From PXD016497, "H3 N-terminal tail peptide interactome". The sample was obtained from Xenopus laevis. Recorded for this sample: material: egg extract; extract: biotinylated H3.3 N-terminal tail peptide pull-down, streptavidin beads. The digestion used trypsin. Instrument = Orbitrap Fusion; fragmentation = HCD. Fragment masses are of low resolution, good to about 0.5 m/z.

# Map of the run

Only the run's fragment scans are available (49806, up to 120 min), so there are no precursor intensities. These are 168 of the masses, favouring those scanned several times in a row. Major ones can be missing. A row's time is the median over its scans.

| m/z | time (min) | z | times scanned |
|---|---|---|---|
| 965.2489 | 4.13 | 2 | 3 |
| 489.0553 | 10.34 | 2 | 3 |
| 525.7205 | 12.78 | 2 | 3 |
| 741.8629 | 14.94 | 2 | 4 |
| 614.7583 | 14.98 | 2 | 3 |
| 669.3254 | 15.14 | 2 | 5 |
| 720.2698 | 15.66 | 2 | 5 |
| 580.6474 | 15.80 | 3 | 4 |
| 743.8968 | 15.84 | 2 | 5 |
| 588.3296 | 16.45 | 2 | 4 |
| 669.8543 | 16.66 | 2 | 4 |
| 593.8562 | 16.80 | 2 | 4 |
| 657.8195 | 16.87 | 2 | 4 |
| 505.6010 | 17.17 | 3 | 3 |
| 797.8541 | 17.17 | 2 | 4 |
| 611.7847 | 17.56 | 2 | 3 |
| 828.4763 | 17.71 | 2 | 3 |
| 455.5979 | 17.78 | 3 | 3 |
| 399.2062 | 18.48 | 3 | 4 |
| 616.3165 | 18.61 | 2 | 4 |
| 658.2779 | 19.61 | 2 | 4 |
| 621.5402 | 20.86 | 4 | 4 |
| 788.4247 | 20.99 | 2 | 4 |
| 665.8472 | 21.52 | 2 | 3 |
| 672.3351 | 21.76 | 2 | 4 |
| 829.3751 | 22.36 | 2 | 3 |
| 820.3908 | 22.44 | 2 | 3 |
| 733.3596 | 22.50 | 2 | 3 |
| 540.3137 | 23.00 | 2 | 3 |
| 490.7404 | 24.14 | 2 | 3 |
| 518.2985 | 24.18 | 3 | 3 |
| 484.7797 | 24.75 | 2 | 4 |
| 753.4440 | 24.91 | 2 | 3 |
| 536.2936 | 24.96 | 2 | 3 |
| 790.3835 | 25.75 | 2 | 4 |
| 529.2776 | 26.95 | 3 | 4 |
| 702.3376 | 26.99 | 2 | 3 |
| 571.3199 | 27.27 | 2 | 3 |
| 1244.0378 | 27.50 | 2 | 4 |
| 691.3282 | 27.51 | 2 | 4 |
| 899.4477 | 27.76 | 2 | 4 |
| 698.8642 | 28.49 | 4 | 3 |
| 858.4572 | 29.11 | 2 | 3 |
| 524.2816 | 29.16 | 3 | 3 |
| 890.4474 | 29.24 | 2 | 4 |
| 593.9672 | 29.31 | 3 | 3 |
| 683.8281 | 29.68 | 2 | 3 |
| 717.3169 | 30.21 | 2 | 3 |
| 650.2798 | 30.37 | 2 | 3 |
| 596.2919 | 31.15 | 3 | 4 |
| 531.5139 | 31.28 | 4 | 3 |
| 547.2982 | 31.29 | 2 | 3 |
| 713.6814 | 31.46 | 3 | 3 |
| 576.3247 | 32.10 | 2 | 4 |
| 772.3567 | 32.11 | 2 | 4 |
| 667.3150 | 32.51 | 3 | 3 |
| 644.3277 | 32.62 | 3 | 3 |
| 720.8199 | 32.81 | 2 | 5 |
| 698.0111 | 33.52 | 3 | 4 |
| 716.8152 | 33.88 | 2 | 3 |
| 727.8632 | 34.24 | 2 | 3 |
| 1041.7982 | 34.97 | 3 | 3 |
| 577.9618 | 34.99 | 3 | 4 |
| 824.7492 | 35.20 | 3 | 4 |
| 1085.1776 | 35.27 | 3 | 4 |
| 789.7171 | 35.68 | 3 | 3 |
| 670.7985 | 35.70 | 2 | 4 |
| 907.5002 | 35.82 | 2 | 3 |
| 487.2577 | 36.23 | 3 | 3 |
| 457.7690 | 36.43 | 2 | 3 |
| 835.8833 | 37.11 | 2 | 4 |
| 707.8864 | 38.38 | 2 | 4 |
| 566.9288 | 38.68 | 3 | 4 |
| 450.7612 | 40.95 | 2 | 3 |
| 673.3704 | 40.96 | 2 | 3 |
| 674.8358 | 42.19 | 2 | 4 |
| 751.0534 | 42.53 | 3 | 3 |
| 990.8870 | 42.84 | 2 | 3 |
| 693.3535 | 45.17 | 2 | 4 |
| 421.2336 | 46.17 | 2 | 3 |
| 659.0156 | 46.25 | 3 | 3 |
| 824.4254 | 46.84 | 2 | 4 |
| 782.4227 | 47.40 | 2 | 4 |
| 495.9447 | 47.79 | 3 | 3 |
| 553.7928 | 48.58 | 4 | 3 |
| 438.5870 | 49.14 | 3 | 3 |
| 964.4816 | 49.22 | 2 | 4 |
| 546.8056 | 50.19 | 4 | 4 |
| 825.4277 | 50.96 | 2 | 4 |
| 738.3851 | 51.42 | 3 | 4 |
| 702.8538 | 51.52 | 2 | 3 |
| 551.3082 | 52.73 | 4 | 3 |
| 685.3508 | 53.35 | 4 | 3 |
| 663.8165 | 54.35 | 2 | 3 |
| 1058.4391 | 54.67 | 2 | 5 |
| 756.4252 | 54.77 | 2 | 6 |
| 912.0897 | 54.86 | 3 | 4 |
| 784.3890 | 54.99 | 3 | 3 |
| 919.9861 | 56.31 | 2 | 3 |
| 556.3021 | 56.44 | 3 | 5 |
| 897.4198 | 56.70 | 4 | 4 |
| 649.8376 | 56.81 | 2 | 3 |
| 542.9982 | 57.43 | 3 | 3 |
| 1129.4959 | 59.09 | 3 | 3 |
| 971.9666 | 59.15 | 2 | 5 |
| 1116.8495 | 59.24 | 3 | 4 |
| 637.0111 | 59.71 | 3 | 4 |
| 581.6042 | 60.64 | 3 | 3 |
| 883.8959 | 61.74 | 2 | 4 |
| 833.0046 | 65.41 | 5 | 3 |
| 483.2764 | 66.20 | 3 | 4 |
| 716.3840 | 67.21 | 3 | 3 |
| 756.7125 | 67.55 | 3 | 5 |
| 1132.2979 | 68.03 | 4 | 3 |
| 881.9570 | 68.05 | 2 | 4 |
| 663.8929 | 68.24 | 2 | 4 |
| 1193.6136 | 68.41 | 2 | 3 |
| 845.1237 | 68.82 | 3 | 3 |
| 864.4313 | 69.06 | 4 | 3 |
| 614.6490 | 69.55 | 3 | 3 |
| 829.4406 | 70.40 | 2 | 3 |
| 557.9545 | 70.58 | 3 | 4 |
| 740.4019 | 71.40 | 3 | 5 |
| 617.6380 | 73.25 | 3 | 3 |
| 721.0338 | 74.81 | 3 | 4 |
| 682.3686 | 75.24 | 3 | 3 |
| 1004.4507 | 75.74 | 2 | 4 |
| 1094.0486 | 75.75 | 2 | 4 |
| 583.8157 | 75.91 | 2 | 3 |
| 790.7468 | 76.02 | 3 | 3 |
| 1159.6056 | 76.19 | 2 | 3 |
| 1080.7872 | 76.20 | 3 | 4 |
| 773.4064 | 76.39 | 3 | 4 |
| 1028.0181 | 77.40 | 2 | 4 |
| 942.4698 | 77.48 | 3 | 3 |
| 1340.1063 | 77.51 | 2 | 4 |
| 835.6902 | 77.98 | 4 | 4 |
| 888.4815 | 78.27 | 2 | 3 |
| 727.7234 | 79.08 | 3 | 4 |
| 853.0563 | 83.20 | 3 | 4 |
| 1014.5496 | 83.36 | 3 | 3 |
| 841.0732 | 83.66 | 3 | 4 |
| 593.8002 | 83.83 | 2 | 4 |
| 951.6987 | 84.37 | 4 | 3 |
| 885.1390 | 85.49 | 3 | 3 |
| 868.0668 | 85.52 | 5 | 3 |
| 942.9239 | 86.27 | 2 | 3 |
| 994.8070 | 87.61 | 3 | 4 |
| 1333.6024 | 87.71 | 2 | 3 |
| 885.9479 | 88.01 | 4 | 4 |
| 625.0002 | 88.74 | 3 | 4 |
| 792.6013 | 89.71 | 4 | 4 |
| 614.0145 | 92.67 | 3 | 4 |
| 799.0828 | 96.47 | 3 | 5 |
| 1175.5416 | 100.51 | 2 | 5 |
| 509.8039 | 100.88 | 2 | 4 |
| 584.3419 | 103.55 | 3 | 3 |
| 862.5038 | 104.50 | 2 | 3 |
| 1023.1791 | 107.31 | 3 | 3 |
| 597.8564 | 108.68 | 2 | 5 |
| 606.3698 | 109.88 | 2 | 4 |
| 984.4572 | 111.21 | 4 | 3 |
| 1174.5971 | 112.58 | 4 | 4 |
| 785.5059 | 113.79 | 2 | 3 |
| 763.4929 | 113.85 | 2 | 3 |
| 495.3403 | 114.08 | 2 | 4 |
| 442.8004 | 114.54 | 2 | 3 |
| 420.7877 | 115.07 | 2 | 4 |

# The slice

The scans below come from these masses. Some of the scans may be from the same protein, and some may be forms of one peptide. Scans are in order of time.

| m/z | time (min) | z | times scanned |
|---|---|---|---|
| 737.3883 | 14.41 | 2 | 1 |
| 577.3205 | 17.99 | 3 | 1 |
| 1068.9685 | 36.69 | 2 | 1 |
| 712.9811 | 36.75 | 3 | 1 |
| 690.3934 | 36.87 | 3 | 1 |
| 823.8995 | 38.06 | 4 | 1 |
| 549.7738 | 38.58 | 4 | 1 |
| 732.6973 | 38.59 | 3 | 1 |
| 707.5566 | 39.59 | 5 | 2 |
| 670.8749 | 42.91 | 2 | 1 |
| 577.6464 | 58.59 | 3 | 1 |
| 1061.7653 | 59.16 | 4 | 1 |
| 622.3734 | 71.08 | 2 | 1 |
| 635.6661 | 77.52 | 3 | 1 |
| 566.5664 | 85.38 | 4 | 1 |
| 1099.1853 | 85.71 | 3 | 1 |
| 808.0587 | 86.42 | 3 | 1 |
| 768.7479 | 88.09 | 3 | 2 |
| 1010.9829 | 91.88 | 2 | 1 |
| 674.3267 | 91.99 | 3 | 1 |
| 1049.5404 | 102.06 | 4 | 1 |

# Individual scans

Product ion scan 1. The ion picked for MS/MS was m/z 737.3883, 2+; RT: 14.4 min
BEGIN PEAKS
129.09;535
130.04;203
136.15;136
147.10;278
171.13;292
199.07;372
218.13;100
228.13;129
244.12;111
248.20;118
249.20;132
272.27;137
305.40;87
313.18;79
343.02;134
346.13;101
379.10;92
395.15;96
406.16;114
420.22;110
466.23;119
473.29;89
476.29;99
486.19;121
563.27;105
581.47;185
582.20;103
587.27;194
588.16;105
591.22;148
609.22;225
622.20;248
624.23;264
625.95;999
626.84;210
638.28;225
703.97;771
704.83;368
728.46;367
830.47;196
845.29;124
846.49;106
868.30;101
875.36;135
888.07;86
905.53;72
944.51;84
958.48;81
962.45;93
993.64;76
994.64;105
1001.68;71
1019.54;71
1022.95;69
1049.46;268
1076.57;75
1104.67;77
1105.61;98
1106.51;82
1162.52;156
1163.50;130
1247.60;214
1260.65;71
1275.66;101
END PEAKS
Peak annotations: 147.10 (y1 +K) | 248.20 (y2 +T) | 420.22 (y4 +TA) | 830.47 (y8) | 958.48 (y9 +Q) | 1105.61 (y10 +F) | 1162.52 (y11 +G) | 1275.66 (y12 +I) | 638.28 (y12^2+) | 199.07 (b2 +VV) | 868.30 (b8) | 129.09 (y1-H2O) | 171.13 (a2) | 728.46 (p-H2O^2+) | 1106.51 (y10 iso1) | 1163.50 (y11 iso1)
What it could be:
#1 VVIGFQSHADTATK	confident
From: Eukaryotic translation initiation factor 4E (eif4e.L, Q5HZ86)

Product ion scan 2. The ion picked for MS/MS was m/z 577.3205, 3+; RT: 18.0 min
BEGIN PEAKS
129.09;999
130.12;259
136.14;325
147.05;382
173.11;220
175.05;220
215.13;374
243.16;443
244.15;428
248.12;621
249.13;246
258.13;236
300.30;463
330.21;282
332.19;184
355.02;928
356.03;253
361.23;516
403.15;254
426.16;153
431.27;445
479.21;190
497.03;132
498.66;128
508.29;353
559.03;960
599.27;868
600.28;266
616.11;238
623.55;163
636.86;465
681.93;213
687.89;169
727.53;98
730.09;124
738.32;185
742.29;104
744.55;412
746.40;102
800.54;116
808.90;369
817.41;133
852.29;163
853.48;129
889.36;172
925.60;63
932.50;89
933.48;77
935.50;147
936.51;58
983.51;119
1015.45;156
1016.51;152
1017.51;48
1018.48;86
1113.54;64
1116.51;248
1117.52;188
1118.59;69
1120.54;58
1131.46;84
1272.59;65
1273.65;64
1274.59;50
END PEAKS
Peak annotations: 147.05 (y1 +K) | 332.19 (y3 +GQ) | 403.15 (y4 +A) | 599.27 (y6 +PV) | 300.30 (y6^2+) | 746.40 (y7 +F) | 817.41 (y8 +A) | 932.50 (y9 +D) | 559.03 (y11^2+ +GK) | 623.55 (y12^2+ +K) | 687.89 (y13^2+ +E) | 744.55 (y14^2+ +L) | 808.90 (y15^2+ +E) | 243.16 (b2 +IE) | 1131.46 (b10) | 129.09 (y1-H2O) | 258.13 (y2-NH3) | 1113.54 (b10-H2O) | 215.13 (a2) | 600.28 (y6 iso1)
What it could be:
#1 IELEKGKDAFPVAGQK	confident
From: UV excision repair protein RAD23 (rad23b.L, Q505M5)

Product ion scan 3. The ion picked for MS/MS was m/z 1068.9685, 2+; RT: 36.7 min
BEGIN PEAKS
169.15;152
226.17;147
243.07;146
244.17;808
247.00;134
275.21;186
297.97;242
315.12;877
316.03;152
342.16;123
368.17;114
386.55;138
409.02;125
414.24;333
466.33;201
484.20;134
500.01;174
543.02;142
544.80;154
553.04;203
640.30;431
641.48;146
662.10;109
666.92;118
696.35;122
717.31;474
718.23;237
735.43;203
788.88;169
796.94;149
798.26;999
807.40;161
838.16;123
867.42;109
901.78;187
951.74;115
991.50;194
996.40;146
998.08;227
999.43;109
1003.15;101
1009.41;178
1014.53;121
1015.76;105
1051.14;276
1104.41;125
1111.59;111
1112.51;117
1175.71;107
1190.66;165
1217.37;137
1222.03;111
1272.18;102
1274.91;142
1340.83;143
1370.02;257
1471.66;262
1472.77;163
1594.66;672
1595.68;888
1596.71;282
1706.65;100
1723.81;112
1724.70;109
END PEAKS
Peak annotations: 466.33 (y4) | 867.42 (y8) | 996.40 (y9 +E) | 1111.59 (y10 +D) | 1594.66 (y14) | 798.26 (y14^2+) | 1723.81 (y15 +E) | 244.17 (b2 +NE) | 315.12 (b3 +A) | 414.24 (b4 +V) | 226.17 (b2-H2O) | 1009.41 (b9-NH3) | 640.30 (y6 or b6) | 1724.70 (y15 iso1)
What it could be:
#1 NEAVEPQEEDEQVSSGFSR	confident
From: Apoptosis, caspase activation inhibitor L homeolog (aven.L, A1L2J7)

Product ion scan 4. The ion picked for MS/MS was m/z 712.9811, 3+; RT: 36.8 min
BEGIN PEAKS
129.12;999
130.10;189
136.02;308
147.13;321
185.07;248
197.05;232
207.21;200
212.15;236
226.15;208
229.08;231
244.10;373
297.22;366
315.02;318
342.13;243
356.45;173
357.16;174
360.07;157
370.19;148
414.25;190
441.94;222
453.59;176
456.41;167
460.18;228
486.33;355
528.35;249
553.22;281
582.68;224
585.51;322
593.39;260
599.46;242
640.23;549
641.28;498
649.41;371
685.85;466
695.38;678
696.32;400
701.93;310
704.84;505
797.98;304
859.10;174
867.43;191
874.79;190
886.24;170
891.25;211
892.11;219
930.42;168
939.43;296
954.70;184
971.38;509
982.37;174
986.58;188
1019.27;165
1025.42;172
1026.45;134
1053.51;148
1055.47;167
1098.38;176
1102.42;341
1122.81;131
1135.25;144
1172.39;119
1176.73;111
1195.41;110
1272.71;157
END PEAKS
The same neutral mass as scan 3, in a different charge state and at about the same time. Shared peaks include that scan's b2, b3, b4, y8 and y14^2+.
Peak annotations: 553.22 (y5) | 370.19 (y7^2+ +VS) | 867.43 (y8 +Q) | 797.98 (y14^2+) | 244.10 (b2 +NE) | 315.02 (b3 +A) | 414.25 (b4 +V) | 982.37 (b18^2+) | 640.23 (y6 or b6)
What it could be:
#1 NEAVEPQEEDEQVSSGFSR	fairly confident
From: Apoptosis, caspase activation inhibitor L homeolog (aven.L, A1L2J7)

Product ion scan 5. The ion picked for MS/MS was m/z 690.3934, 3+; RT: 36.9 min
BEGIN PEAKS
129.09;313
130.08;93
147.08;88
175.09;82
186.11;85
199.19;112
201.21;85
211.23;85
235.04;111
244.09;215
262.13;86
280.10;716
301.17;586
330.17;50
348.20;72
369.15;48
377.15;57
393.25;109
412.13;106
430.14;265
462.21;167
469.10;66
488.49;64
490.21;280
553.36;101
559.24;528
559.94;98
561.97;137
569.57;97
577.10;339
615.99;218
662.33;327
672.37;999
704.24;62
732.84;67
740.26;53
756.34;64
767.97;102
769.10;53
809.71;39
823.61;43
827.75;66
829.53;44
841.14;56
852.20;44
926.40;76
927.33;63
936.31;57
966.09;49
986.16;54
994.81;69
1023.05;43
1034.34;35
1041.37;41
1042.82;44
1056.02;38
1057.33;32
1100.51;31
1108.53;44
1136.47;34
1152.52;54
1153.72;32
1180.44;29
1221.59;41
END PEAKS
Peak annotations: nothing assigned
What it could be: none found

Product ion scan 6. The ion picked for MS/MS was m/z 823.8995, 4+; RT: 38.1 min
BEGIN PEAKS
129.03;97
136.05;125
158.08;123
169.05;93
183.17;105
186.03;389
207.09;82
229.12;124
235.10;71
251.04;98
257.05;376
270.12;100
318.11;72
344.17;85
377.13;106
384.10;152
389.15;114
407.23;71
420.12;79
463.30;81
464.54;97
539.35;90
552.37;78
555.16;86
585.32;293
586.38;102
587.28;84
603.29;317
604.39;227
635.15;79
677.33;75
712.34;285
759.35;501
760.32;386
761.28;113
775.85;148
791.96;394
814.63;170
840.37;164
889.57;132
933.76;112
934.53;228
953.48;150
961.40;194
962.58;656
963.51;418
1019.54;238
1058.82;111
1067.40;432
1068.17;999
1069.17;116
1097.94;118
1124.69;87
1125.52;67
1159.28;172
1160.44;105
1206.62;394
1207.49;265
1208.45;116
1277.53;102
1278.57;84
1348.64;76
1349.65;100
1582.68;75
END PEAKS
Peak annotations: 389.15 (y3 +LEK) | 585.32 (y5 +PV) | 555.16 (y10^2+) | 1206.62 (y11 +P) | 1277.53 (y12 +A) | 1348.64 (y13 +A) | 962.58 (y19^2+) | 1067.40 (y21^2+ +PL) | 712.34 (y21^3+) | 1124.69 (y22^2+ +N) | 186.03 (b2 +NA) | 257.05 (b3 +A) | 420.12 (b4 +Y) | 1159.28 (b13) | 791.96 (b18^2+) | 953.48 (y19-H2O^2+) | 169.05 (b2-NH3) | 158.08 (a2) | 229.12 (a3) | 129.03 (y1-H2O or b3^2+) | 136.05 (imm. Y) | 586.38 (y5 iso1) | 1160.44 (b13 iso1) | 1207.49 (y11 iso1) | 1278.57 (y12 iso1)
What it could be:
#1 NAAYGQGGGPDGNPLGGVQPHAAPGNESHPVLEK	confident
From: YTH domain-containing family protein (ythdf1.S, A0A974BTF5)

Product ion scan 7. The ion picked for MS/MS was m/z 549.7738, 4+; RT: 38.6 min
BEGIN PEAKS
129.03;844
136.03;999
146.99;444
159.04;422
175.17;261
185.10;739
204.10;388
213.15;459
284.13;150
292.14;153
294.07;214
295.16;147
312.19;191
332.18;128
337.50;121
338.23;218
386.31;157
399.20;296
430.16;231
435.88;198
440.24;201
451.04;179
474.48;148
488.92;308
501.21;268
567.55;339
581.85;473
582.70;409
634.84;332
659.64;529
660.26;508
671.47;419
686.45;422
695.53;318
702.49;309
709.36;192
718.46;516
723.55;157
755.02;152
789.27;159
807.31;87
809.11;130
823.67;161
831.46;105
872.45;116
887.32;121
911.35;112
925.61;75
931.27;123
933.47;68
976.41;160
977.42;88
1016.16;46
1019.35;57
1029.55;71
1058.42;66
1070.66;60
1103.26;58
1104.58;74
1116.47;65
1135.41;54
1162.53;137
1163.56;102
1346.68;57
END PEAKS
Peak annotations: 146.99 (y1 +K) | 204.10 (y2 +G) | 332.18 (y3 +K) | 976.41 (y8) | 488.92 (y8^2+) | 1162.53 (y9 +W) | 581.85 (y9^2+) | 659.64 (y11^2+ +GV) | 695.53 (y12^2+ +A) | 671.47 (y18^3+) | 185.10 (b2 +SP) | 284.13 (b3 +V) | 399.20 (b4 +D) | 807.31 (b8) | 718.46 (b14^2+) | 129.03 (y1-H2O) | 501.21 (y4-NH3) | 872.45 (y7-NH3) | 809.11 (y15-H2O^2+) | 709.36 (b14-H2O^2+) | 789.27 (b8-H2O or y14^2+) | 136.03 (imm. Y) | 159.04 (imm. W) | 977.42 (y8 iso1) | 1163.56 (y9 iso1)
What it could be:
#1 SPVDYGTSAGVWSQDKWKGK	confident
From: YTH domain-containing family protein (ythdf1.S, A0A974BTF5)

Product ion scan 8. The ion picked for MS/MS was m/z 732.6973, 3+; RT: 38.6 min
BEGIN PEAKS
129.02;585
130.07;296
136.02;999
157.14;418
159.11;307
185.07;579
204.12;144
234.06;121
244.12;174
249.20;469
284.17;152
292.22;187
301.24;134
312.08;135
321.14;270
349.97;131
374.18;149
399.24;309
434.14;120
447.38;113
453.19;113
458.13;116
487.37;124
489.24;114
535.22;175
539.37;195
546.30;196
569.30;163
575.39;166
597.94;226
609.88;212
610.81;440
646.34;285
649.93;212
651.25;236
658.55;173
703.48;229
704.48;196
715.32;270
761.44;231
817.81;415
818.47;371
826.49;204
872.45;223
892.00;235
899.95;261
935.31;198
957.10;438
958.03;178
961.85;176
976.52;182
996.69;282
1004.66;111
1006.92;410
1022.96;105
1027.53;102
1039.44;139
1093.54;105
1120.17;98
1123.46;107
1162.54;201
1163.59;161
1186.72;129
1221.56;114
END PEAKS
The same neutral mass as scan 7, in a different charge state and at about the same time. Recurring here: scan 7's b2, b3, b4, y2, y8 and y9.
Peak annotations: 204.12 (y2 +GK) | 646.34 (y5 +KWK) | 761.44 (y6 +D) | 976.52 (y8 +SQ) | 1162.54 (y9 +W) | 817.81 (y15^2+) | 957.10 (y17^2+ +DY) | 1006.92 (y18^2+ +V) | 185.07 (b2 +SP) | 284.17 (b3 +V) | 399.24 (b4 +D) | 935.31 (b10) | 610.81 (b12^2+ +VW) | 129.02 (y1-H2O) | 872.45 (y7-NH3) | 157.14 (a2) | 136.02 (imm. Y) | 159.11 (imm. W) | 1163.59 (y9 iso1)
What it could be:
#1 SPVDYGTSAGVWSQDKWKGK	confident
From: YTH domain-containing family protein (ythdf1.S, A0A974BTF5)

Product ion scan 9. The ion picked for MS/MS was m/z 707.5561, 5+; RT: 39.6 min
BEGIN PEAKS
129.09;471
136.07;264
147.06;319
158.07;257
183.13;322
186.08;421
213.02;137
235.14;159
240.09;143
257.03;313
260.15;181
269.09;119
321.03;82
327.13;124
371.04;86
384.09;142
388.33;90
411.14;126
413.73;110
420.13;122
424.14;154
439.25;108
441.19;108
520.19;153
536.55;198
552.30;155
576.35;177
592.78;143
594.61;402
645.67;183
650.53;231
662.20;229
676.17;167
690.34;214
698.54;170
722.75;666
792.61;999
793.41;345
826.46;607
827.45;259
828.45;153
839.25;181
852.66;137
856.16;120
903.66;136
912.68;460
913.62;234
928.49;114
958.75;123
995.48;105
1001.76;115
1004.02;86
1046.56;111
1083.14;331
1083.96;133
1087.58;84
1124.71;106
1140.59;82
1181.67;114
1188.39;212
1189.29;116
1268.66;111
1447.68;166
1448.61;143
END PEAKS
Compared with scan 6, this peptide measures about 241.18 Da heavier. Shared peaks include that scan's b2, b3 and b4. Shifted by that mass, divided by the ion's charge: that scan's y5 to 826.46 (y7 here), y11 to 1447.68 (y13 here), y19^2+ to 1083.14 (y21^2+ here), y21^2+ to 1188.39 (y23^2+ here), y21^3+ to 792.61 (y23^3+ here).
Peak annotations: 147.06 (y1 +K) | 260.15 (y2 +L) | 388.33 (y3 +K) | 826.46 (y7) | 413.73 (y7^2+) | 1447.68 (y13) | 912.68 (y17^2+) | 1083.14 (y21^2+) | 722.75 (y21^3+) | 1188.39 (y23^2+ +PL) | 792.61 (y23^3+) | 1140.59 (y35^3+) | 186.08 (b2 +NA) | 257.03 (b3 +A) | 420.13 (b4 +Y) | 662.20 (b7 +GQG) | 129.09 (y1-H2O) | 240.09 (b3-NH3) | 158.07 (a2) | 136.07 (imm. Y) | 827.45 (y7 iso1) | 1448.61 (y13 iso1)
What it could be:
#1 NAAYGQGGGPDGNPLGGVQPHAAPGNESHPVLEKLK	fairly confident
From: YTH domain-containing family protein (ythdf1.S, A0A974BTF5)

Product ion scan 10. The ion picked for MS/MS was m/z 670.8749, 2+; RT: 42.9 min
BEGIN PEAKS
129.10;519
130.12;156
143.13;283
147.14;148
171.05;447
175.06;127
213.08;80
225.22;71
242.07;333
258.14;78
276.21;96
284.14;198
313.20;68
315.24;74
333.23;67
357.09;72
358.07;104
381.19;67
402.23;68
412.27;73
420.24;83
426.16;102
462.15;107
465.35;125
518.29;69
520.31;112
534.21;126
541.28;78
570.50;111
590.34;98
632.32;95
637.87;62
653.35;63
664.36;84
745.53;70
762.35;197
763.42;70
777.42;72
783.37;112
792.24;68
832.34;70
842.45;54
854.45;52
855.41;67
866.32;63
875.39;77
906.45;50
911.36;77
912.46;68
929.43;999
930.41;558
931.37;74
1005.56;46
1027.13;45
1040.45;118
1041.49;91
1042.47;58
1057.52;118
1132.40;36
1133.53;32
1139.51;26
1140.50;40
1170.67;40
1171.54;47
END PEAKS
Peak annotations: 147.14 (y1 +K) | 518.29 (y4 +EEI) | 632.32 (y5 +N) | 832.34 (y7 +SI) | 929.43 (y8 +P) | 465.35 (y8^2+) | 1057.52 (y9 +Q) | 1170.67 (y10 +L) | 171.05 (b2 +AV) | 284.14 (b3 +L) | 412.27 (b4 +Q) | 129.10 (y1-H2O) | 242.07 (y2-H2O) | 911.36 (y8-H2O) | 1040.45 (y9-NH3) | 520.31 (y9-H2O^2+) | 143.13 (a2) | 930.41 (y8 iso1) | 1041.49 (y9-NH3 iso1)
What it could be:
#1 AVLQPSINEEIK	confident
From: Deoxynucleotidyltransferase terminal-interacting protein 1 (XELAEV_18046529mg, A0A974BTH0)

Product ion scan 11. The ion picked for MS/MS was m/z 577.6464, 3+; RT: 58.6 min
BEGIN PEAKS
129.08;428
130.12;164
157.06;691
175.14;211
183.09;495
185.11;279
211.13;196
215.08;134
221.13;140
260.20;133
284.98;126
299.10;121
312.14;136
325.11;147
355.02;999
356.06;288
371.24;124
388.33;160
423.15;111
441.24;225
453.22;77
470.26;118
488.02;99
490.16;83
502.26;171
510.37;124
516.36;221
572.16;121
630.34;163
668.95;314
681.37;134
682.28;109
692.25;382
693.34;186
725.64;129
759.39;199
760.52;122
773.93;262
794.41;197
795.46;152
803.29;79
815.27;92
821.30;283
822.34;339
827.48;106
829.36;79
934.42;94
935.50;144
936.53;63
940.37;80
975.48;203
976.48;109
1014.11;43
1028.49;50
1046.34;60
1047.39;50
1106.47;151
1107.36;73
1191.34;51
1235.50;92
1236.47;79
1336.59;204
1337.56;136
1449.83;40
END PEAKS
Peak annotations: 260.20 (y2 +IK) | 388.33 (y3 +K) | 630.34 (y5 +EI) | 759.39 (y6 +E) | 975.48 (y8 +SE) | 1106.47 (y9 +M) | 1235.50 (y10 +E) | 1336.59 (y11 +T) | 668.95 (y11^2+) | 1449.83 (y12 +L) | 725.64 (y12^2+) | 773.93 (y13^2+ +P) | 516.36 (y13^3+) | 185.11 (b2 +AL) | 129.08 (y1-H2O) | 371.24 (y3-NH3) | 157.06 (a2) | 760.52 (y6 iso1) | 976.48 (y8 iso1) | 1107.36 (y9 iso1) | 1236.47 (y10 iso1) | 1337.56 (y11 iso1)
What it could be:
#1 ALPLTEMSEEEIKIK	confident
From: DNA mismatch repair protein (msh2.L, A0A1L8G6D6)

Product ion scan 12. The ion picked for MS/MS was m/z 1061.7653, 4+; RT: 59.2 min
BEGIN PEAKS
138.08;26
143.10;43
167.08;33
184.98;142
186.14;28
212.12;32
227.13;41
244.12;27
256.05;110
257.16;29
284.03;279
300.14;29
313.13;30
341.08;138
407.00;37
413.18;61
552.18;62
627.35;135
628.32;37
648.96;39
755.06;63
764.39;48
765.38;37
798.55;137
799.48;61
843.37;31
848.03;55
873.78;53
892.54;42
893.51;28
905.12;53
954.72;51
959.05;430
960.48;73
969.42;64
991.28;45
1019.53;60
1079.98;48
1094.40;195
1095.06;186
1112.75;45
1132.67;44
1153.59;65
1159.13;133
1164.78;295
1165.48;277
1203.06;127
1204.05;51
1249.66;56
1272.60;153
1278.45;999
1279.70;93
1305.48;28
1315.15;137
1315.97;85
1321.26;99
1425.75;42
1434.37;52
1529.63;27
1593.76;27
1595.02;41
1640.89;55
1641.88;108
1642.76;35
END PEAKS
Peak annotations: 627.35 (y5) | 764.39 (y6 +H) | 892.54 (y7 +K) | 648.96 (y10^2+ +QYI) | 755.06 (y12^2+ +PD) | 798.55 (y13^2+ +S) | 848.03 (y14^2+ +V) | 1434.37 (y24^2+) | 1640.89 (y28^2+) | 1094.40 (y28^3+) | 1164.78 (y30^3+ +PN) | 1321.26 (y34^3+) | 184.98 (b2 +[+42.0106]-AA) | 284.03 (b3 +V) | 413.18 (b4 +E) | 1315.15 (y34-H2O^3+) | 167.08 (b2-H2O) | 1529.63 (b28-H2O^2+) | 256.05 (a3) | 1278.45 (y10-H2O or y33^3+) | 628.32 (y5 iso1) | 893.51 (y7 iso1)
What it could be:
#1 [+42.0106]-AAVEPENPNPQSTEEEKETGQEIVSPDQYIKHPLQNR	confident
From: Eukaryotic translation initiation factor 4E (eif4e.L, Q5HZ86)

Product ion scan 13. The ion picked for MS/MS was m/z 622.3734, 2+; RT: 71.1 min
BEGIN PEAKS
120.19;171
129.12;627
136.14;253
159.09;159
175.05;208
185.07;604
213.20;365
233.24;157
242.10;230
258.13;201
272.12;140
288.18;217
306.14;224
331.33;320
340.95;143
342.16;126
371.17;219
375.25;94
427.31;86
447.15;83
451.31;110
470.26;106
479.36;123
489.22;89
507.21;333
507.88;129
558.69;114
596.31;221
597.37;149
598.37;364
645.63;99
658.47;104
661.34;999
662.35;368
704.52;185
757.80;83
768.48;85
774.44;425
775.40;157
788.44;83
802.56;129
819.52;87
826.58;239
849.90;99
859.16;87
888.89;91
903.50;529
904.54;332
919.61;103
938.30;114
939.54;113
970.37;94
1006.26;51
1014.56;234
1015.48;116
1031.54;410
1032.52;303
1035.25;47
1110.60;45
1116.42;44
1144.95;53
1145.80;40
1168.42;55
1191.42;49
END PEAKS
Peak annotations: 175.05 (y1 +R) | 288.18 (y2 +L) | 451.31 (y3 +Y) | 661.34 (y5 +PL) | 331.33 (y5^2+) | 774.44 (y6 +L) | 903.50 (y7 +E) | 1031.54 (y8 +Q) | 213.20 (b2 +VL) | 470.26 (b4 +QE) | 1014.56 (y8-NH3) | 185.07 (a2) | 136.14 (imm. Y) | 662.35 (y5 iso1) | 904.54 (y7 iso1) | 1015.48 (y8-NH3 iso1) | 1032.52 (y8 iso1)
What it could be:
#1 VLQELPLYLR	confident
From: Apoptosis, caspase activation inhibitor L homeolog (aven.L, A1L2J7)

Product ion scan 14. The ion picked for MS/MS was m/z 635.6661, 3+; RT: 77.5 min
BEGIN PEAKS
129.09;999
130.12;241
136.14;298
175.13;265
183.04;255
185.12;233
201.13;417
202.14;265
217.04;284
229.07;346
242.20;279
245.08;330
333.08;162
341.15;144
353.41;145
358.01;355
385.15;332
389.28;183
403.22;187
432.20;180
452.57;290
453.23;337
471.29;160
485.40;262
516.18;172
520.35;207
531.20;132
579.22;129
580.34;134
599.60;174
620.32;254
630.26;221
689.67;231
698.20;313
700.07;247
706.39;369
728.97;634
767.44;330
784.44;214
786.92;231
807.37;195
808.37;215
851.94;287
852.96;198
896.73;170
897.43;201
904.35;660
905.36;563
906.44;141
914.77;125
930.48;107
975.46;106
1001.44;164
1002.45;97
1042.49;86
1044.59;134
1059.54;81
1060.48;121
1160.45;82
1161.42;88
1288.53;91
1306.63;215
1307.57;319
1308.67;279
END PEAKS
Peak annotations: 389.28 (y3 +IEK) | 520.35 (y4 +M) | 706.39 (y5 +W) | 807.37 (y6 +T) | 904.35 (y7 +P) | 975.46 (y8 +A) | 1306.63 (y11 +PFS) | 896.73 (y15^2+) | 229.07 (b2 +LD) | 358.01 (b3 +E) | 471.29 (b4 +L) | 930.48 (b8) | 1001.44 (b9 +A) | 129.09 (y1-H2O) | 201.13 (a2) | 453.23 (b4-H2O or y7^2+) | 1002.45 (b9 iso1)
What it could be:
#1 LDELKPFSAPTWMIEK	confident
From: Deoxynucleotidyltransferase terminal-interacting protein 1 (XELAEV_18046529mg, A0A974BTH0)

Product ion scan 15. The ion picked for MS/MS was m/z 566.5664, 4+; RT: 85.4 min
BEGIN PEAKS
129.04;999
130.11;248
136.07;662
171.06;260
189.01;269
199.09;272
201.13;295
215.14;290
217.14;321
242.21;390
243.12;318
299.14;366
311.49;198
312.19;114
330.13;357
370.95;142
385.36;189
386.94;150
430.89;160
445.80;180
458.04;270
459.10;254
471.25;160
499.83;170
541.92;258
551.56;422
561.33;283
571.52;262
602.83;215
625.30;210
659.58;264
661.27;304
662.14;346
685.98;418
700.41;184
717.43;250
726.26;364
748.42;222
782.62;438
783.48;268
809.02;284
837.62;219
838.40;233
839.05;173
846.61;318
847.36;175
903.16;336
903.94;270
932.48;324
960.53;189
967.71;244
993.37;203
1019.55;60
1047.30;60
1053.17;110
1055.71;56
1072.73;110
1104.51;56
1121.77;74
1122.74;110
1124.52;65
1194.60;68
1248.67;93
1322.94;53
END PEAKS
Peak annotations: 551.56 (y4) | 993.37 (y8) | 1121.77 (y9 +K) | 561.33 (y9^2+) | 661.27 (y11^2+ +SL) | 726.26 (y12^2+ +E) | 782.62 (y13^2+ +I) | 846.61 (y14^2+ +Q) | 903.16 (y15^2+ +L) | 967.71 (y16^2+ +E) | 217.14 (b2 +TD) | 330.13 (b3 +L) | 129.04 (y1-H2O) | 837.62 (y14-H2O^2+) | 1072.73 (y18-H2O^2+) | 199.09 (b2-H2O) | 1124.52 (b10-H2O) | 189.01 (a2) | 312.19 (b3-H2O or y5^2+) | 700.41 (b6 or b12^2+) | 136.07 (imm. Y)
What it could be:
#1 TDLELQIESLKEELAYLKK	confident
From: Keratin, type I cytoskeletal 19 (XELAEV_18043110mg, A0A974H2I0) (or a close relative)

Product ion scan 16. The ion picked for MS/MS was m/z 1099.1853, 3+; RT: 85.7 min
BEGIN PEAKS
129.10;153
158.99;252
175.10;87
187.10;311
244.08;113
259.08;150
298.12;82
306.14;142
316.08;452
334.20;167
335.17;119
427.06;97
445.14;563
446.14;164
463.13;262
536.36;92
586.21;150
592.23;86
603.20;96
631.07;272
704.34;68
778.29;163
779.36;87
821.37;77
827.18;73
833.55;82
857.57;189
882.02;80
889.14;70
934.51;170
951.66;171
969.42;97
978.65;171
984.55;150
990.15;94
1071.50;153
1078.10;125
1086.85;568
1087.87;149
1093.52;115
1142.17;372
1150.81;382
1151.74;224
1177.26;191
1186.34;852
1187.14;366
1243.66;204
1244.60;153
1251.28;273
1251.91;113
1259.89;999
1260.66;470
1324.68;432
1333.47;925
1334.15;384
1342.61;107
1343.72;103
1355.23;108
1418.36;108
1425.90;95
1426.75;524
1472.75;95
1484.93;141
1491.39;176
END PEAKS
Peak annotations: 463.13 (y4) | 704.34 (y6 +QI) | 833.55 (y7 +E) | 934.51 (y8 +T) | 1071.50 (y9 +H) | 536.36 (y9^2+) | 1243.66 (y11 +AT) | 1342.61 (y12 +V) | 857.57 (y15^2+ +NKE) | 978.65 (y17^2+ +EL) | 1086.85 (y19^2+ +SE) | 1150.81 (y20^2+ +Q) | 1186.34 (y21^2+ +A) | 1259.89 (y22^2+ +F) | 1333.47 (y23^2+ +F) | 889.14 (y23^3+) | 187.10 (b2 +DA) | 316.08 (b3 +E) | 445.14 (b4 +E) | 631.07 (b5 +W) | 778.29 (b6 +F) | 129.10 (y1-H2O) | 1177.26 (y21-H2O^2+) | 298.12 (b3-H2O) | 427.06 (b4-H2O) | 603.20 (a5) | 1093.52 (p-H2O^3+) | 446.14 (b4 iso1) | 779.36 (b6 iso1) | 1244.60 (y11 iso1) | 1343.72 (y12 iso1)
What it could be:
#1 DAEEWFFAQSEELNKEVATHTEQIQTSK	confident
From: Keratin, type I cytoskeletal 19 (XELAEV_18043110mg, A0A974H2I0) (or a close relative)

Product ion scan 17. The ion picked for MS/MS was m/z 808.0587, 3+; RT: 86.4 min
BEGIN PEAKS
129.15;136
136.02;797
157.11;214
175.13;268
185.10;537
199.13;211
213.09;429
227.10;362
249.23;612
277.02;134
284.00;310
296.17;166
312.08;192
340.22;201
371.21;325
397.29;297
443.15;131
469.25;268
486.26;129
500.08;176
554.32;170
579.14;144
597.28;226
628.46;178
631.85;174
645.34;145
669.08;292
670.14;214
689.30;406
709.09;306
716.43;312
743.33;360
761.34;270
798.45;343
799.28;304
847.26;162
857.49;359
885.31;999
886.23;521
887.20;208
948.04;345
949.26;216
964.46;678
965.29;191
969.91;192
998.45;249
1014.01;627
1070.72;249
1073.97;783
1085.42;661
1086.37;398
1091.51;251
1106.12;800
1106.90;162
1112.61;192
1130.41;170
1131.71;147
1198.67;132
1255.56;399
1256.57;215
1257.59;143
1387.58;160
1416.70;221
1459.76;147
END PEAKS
Peak annotations: 175.13 (y1 +R) | 312.08 (y2 +H) | 213.09 (y3^2+ +I) | 554.32 (y4 +E) | 798.45 (y6 +ED) | 885.31 (y7 +S) | 443.15 (y7^2+) | 998.45 (y8 +L) | 1085.42 (y9 +S) | 1198.67 (y10 +L) | 1255.56 (y11 +G) | 628.46 (y11^2+) | 1073.97 (y18^2+) | 277.02 (b2 +LY) | 249.23 (a2) | 669.08 (y5 or b11^2+) | 136.02 (imm. Y) | 886.23 (y7 iso1) | 1086.37 (y9 iso1) | 1256.57 (y11 iso1)
What it could be:
#1 LYPELEQYMGLSLSEDEIHR	confident
From: Sdcbp protein (sdcbp.S, Q7ZYM5)

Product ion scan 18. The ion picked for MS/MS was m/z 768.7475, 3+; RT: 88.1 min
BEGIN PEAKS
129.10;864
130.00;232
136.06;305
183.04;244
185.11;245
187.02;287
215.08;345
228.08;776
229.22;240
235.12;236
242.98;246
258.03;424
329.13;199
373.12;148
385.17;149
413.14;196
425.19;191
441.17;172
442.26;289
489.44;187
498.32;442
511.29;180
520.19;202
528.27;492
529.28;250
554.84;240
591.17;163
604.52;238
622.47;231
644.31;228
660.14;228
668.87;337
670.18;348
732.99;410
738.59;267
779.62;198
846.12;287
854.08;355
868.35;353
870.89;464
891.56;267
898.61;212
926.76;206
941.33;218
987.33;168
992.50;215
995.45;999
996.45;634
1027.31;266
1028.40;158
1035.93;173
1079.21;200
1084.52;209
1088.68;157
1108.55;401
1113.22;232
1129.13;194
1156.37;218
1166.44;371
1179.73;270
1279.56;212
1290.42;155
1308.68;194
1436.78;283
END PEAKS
Peak annotations: 528.27 (y4) | 995.45 (y8) | 498.32 (y8^2+) | 1108.55 (y9 +L) | 1179.73 (y10 +A) | 1308.68 (y11 +E) | 1436.78 (y12 +Q) | 660.14 (y17^3+) | 228.08 (b2 +LN) | 868.35 (b8) | 129.10 (y1-H2O) | 413.14 (y3-H2O) | 511.29 (y4-NH3)
What it could be:
#1 LNVEAELVQEALPQELPHFK	fairly confident
From: Apoptosis, caspase activation inhibitor L homeolog (aven.L, A1L2J7)

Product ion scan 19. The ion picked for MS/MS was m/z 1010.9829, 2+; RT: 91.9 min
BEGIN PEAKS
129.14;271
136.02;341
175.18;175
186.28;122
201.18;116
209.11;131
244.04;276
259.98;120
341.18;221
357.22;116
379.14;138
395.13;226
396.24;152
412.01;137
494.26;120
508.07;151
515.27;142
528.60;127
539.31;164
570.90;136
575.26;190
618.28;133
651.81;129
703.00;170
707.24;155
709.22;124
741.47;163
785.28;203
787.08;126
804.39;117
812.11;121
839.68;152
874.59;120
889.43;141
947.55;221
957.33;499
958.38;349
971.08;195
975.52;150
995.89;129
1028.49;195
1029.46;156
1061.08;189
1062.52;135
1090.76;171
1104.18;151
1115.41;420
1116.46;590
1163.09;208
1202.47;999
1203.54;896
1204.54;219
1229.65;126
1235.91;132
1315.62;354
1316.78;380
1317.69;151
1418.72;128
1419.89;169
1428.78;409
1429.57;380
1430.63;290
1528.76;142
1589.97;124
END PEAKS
Peak annotations: 175.18 (y1 +R) | 785.28 (y6) | 957.33 (y8 +GD) | 1028.49 (y9 +A) | 1115.41 (y10 +S) | 1202.47 (y11 +S) | 1315.62 (y12 +L) | 1428.78 (y13 +L) | 129.14 (b2 +GA) | 244.04 (b3 +D) | 494.26 (b5 +YS) | 575.26 (b6-H2O) | 975.52 (b10-H2O) | 379.14 (a4) | 136.02 (imm. Y) | 958.38 (y8 iso1) | 1029.46 (y9 iso1) | 1203.54 (y11 iso1)
What it could be:
#1 GADYSVLLSSAGDSFTQFR	confident
From: Apoptosis, caspase activation inhibitor L homeolog (aven.L, A1L2J7)

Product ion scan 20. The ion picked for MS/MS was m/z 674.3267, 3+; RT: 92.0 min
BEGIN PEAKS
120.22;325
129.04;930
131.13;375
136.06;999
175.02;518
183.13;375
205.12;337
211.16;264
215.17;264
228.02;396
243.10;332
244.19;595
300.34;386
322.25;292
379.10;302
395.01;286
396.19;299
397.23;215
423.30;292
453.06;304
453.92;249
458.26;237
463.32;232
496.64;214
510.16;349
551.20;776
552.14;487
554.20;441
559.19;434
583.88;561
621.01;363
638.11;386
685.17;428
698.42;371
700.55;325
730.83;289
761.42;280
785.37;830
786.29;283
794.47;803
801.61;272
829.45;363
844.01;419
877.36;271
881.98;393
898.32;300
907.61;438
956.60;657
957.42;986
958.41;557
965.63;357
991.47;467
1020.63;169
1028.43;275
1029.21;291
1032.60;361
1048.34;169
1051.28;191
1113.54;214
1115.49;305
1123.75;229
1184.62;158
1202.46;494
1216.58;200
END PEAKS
Same neutral mass as scan 19, in a different charge state and at about the same time. The peaks in common include that scan's b2, b3, y1, y6, y8, y9, y10 and y11.
Peak annotations: 175.02 (y1 +R) | 322.25 (y2 +F) | 551.20 (y4 +TQ) | 698.42 (y5 +F) | 785.37 (y6 +S) | 957.42 (y8 +GD) | 1028.43 (y9 +A) | 1115.49 (y10 +S) | 1202.46 (y11 +S) | 129.04 (b2 +GA) | 244.19 (b3 +D) | 120.22 (imm. F) | 136.06 (imm. Y) | 958.41 (y8 iso1)
What it could be:
#1 GADYSVLLSSAGDSFTQFR	confident
From: Apoptosis, caspase activation inhibitor L homeolog (aven.L, A1L2J7)

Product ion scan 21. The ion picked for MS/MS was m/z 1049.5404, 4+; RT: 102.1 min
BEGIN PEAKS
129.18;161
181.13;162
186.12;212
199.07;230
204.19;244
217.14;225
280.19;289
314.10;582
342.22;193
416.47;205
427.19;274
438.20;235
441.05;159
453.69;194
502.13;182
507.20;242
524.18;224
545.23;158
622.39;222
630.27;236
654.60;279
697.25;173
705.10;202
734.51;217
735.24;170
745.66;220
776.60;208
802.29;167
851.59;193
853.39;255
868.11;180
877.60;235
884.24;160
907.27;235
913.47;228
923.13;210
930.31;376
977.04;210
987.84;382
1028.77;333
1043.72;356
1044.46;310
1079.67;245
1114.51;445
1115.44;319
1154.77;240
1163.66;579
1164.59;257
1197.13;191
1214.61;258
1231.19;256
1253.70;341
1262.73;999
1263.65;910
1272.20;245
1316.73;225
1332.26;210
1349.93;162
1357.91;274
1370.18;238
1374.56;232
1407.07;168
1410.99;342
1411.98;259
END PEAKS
Peak annotations: 502.13 (y4) | 630.27 (y5 +K) | 1114.51 (y9) | 1079.67 (y20^2+) | 1163.66 (y22^2+ +PA) | 1410.99 (y27^2+) | 314.10 (b3 +QNA) | 524.18 (b5 +PI) | 734.51 (b7 +PL) | 930.31 (b9 +PV) | 1374.56 (b13) | 507.20 (b5-NH3) | 913.47 (b9-NH3) | 1115.44 (y9 iso1)
What it could be:
#1 QNAPIPLPVPFSLPTVPTPAAPTSEPSTTTAPEEEKPEEK	fairly confident
From: UV excision repair protein RAD23 (rad23b.L, Q505M5)

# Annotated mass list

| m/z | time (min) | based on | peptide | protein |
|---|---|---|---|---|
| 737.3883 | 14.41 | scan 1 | VVIGFQSHADTATK | eif4e.L |
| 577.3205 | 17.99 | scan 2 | IELEKGKDAFPVAGQK | rad23b.L |
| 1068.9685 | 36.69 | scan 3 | NEAVEPQEEDEQVSSGFSR | aven.L |
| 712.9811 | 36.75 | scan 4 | NEAVEPQEEDEQVSSGFSR | aven.L |
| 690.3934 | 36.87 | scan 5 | no label | - |
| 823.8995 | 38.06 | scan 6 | NAAYGQGGGPDGNPLGGVQPHAAPGNESHPVLEK | ythdf1.S |
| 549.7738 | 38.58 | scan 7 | SPVDYGTSAGVWSQDKWKGK | ythdf1.S |
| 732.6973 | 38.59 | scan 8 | SPVDYGTSAGVWSQDKWKGK | ythdf1.S |
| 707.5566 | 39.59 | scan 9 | NAAYGQGGGPDGNPLGGVQPHAAPGNESHPVLEKLK | ythdf1.S |
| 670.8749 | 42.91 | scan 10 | AVLQPSINEEIK | Deoxynucleotidyltransferase terminal-interacting protein 1 (A0A974BTH0) |
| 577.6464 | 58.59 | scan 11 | ALPLTEMSEEEIKIK | msh2.L |
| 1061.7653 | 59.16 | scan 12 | [+42.0106]-AAVEPENPNPQSTEEEKETGQEIVSPDQYIKHPLQNR | eif4e.L |
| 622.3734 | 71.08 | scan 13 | VLQELPLYLR | aven.L |
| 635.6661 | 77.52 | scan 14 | LDELKPFSAPTWMIEK | Deoxynucleotidyltransferase terminal-interacting protein 1 (A0A974BTH0) |
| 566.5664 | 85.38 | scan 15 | TDLELQIESLKEELAYLKK | Keratin, type I cytoskeletal 19 (A0A974H2I0) (or a close relative) |
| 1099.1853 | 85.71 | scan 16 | DAEEWFFAQSEELNKEVATHTEQIQTSK | Keratin, type I cytoskeletal 19 (A0A974H2I0) (or a close relative) |
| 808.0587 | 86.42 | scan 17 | LYPELEQYMGLSLSEDEIHR | sdcbp.S |
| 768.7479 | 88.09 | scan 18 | LNVEAELVQEALPQELPHFK | aven.L |
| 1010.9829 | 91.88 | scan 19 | GADYSVLLSSAGDSFTQFR | aven.L |
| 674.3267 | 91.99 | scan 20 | GADYSVLLSSAGDSFTQFR | aven.L |
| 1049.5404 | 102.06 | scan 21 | QNAPIPLPVPFSLPTVPTPAAPTSEPSTTTAPEEEKPEEK | rad23b.L |

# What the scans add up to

- Scans 1 and 12: 2 peptides of Eukaryotic translation initiation factor 4E (eif4e.L, Q5HZ86). These scans cover residues 2-38 and 189-202 of its 213 residues.
- Scans 2 and 21: 2 peptides of UV excision repair protein RAD23 (rad23b.L, Q505M5). These scans cover residues 30-45 and 114-153 of its 419 residues.
- Scans 3, 4, 13, 18, 19 and 20: 4 peptides of Apoptosis, caspase activation inhibitor L homeolog (aven.L, A1L2J7). These scans cover residues 60-78, 103-121 and 151-180 of its 299 residues.
- Scans 6, 7, 8 and 9: 3 peptides of YTH domain-containing family protein (ythdf1.S, A0A974BTF5). These scans cover residues 357-392 and 474-493 of its 579 residues.
- Scans 10 and 14: 2 peptides of Deoxynucleotidyltransferase terminal-interacting protein 1 (XELAEV_18046529mg, A0A974BTH0). These scans cover residues 58-69 and 278-293 of its 306 residues.
- Scans 15 and 16: 2 peptides of Keratin, type I cytoskeletal 19 (XELAEV_18043110mg, A0A974H2I0). These scans cover residues 222-240 and 290-317 of its 412 residues.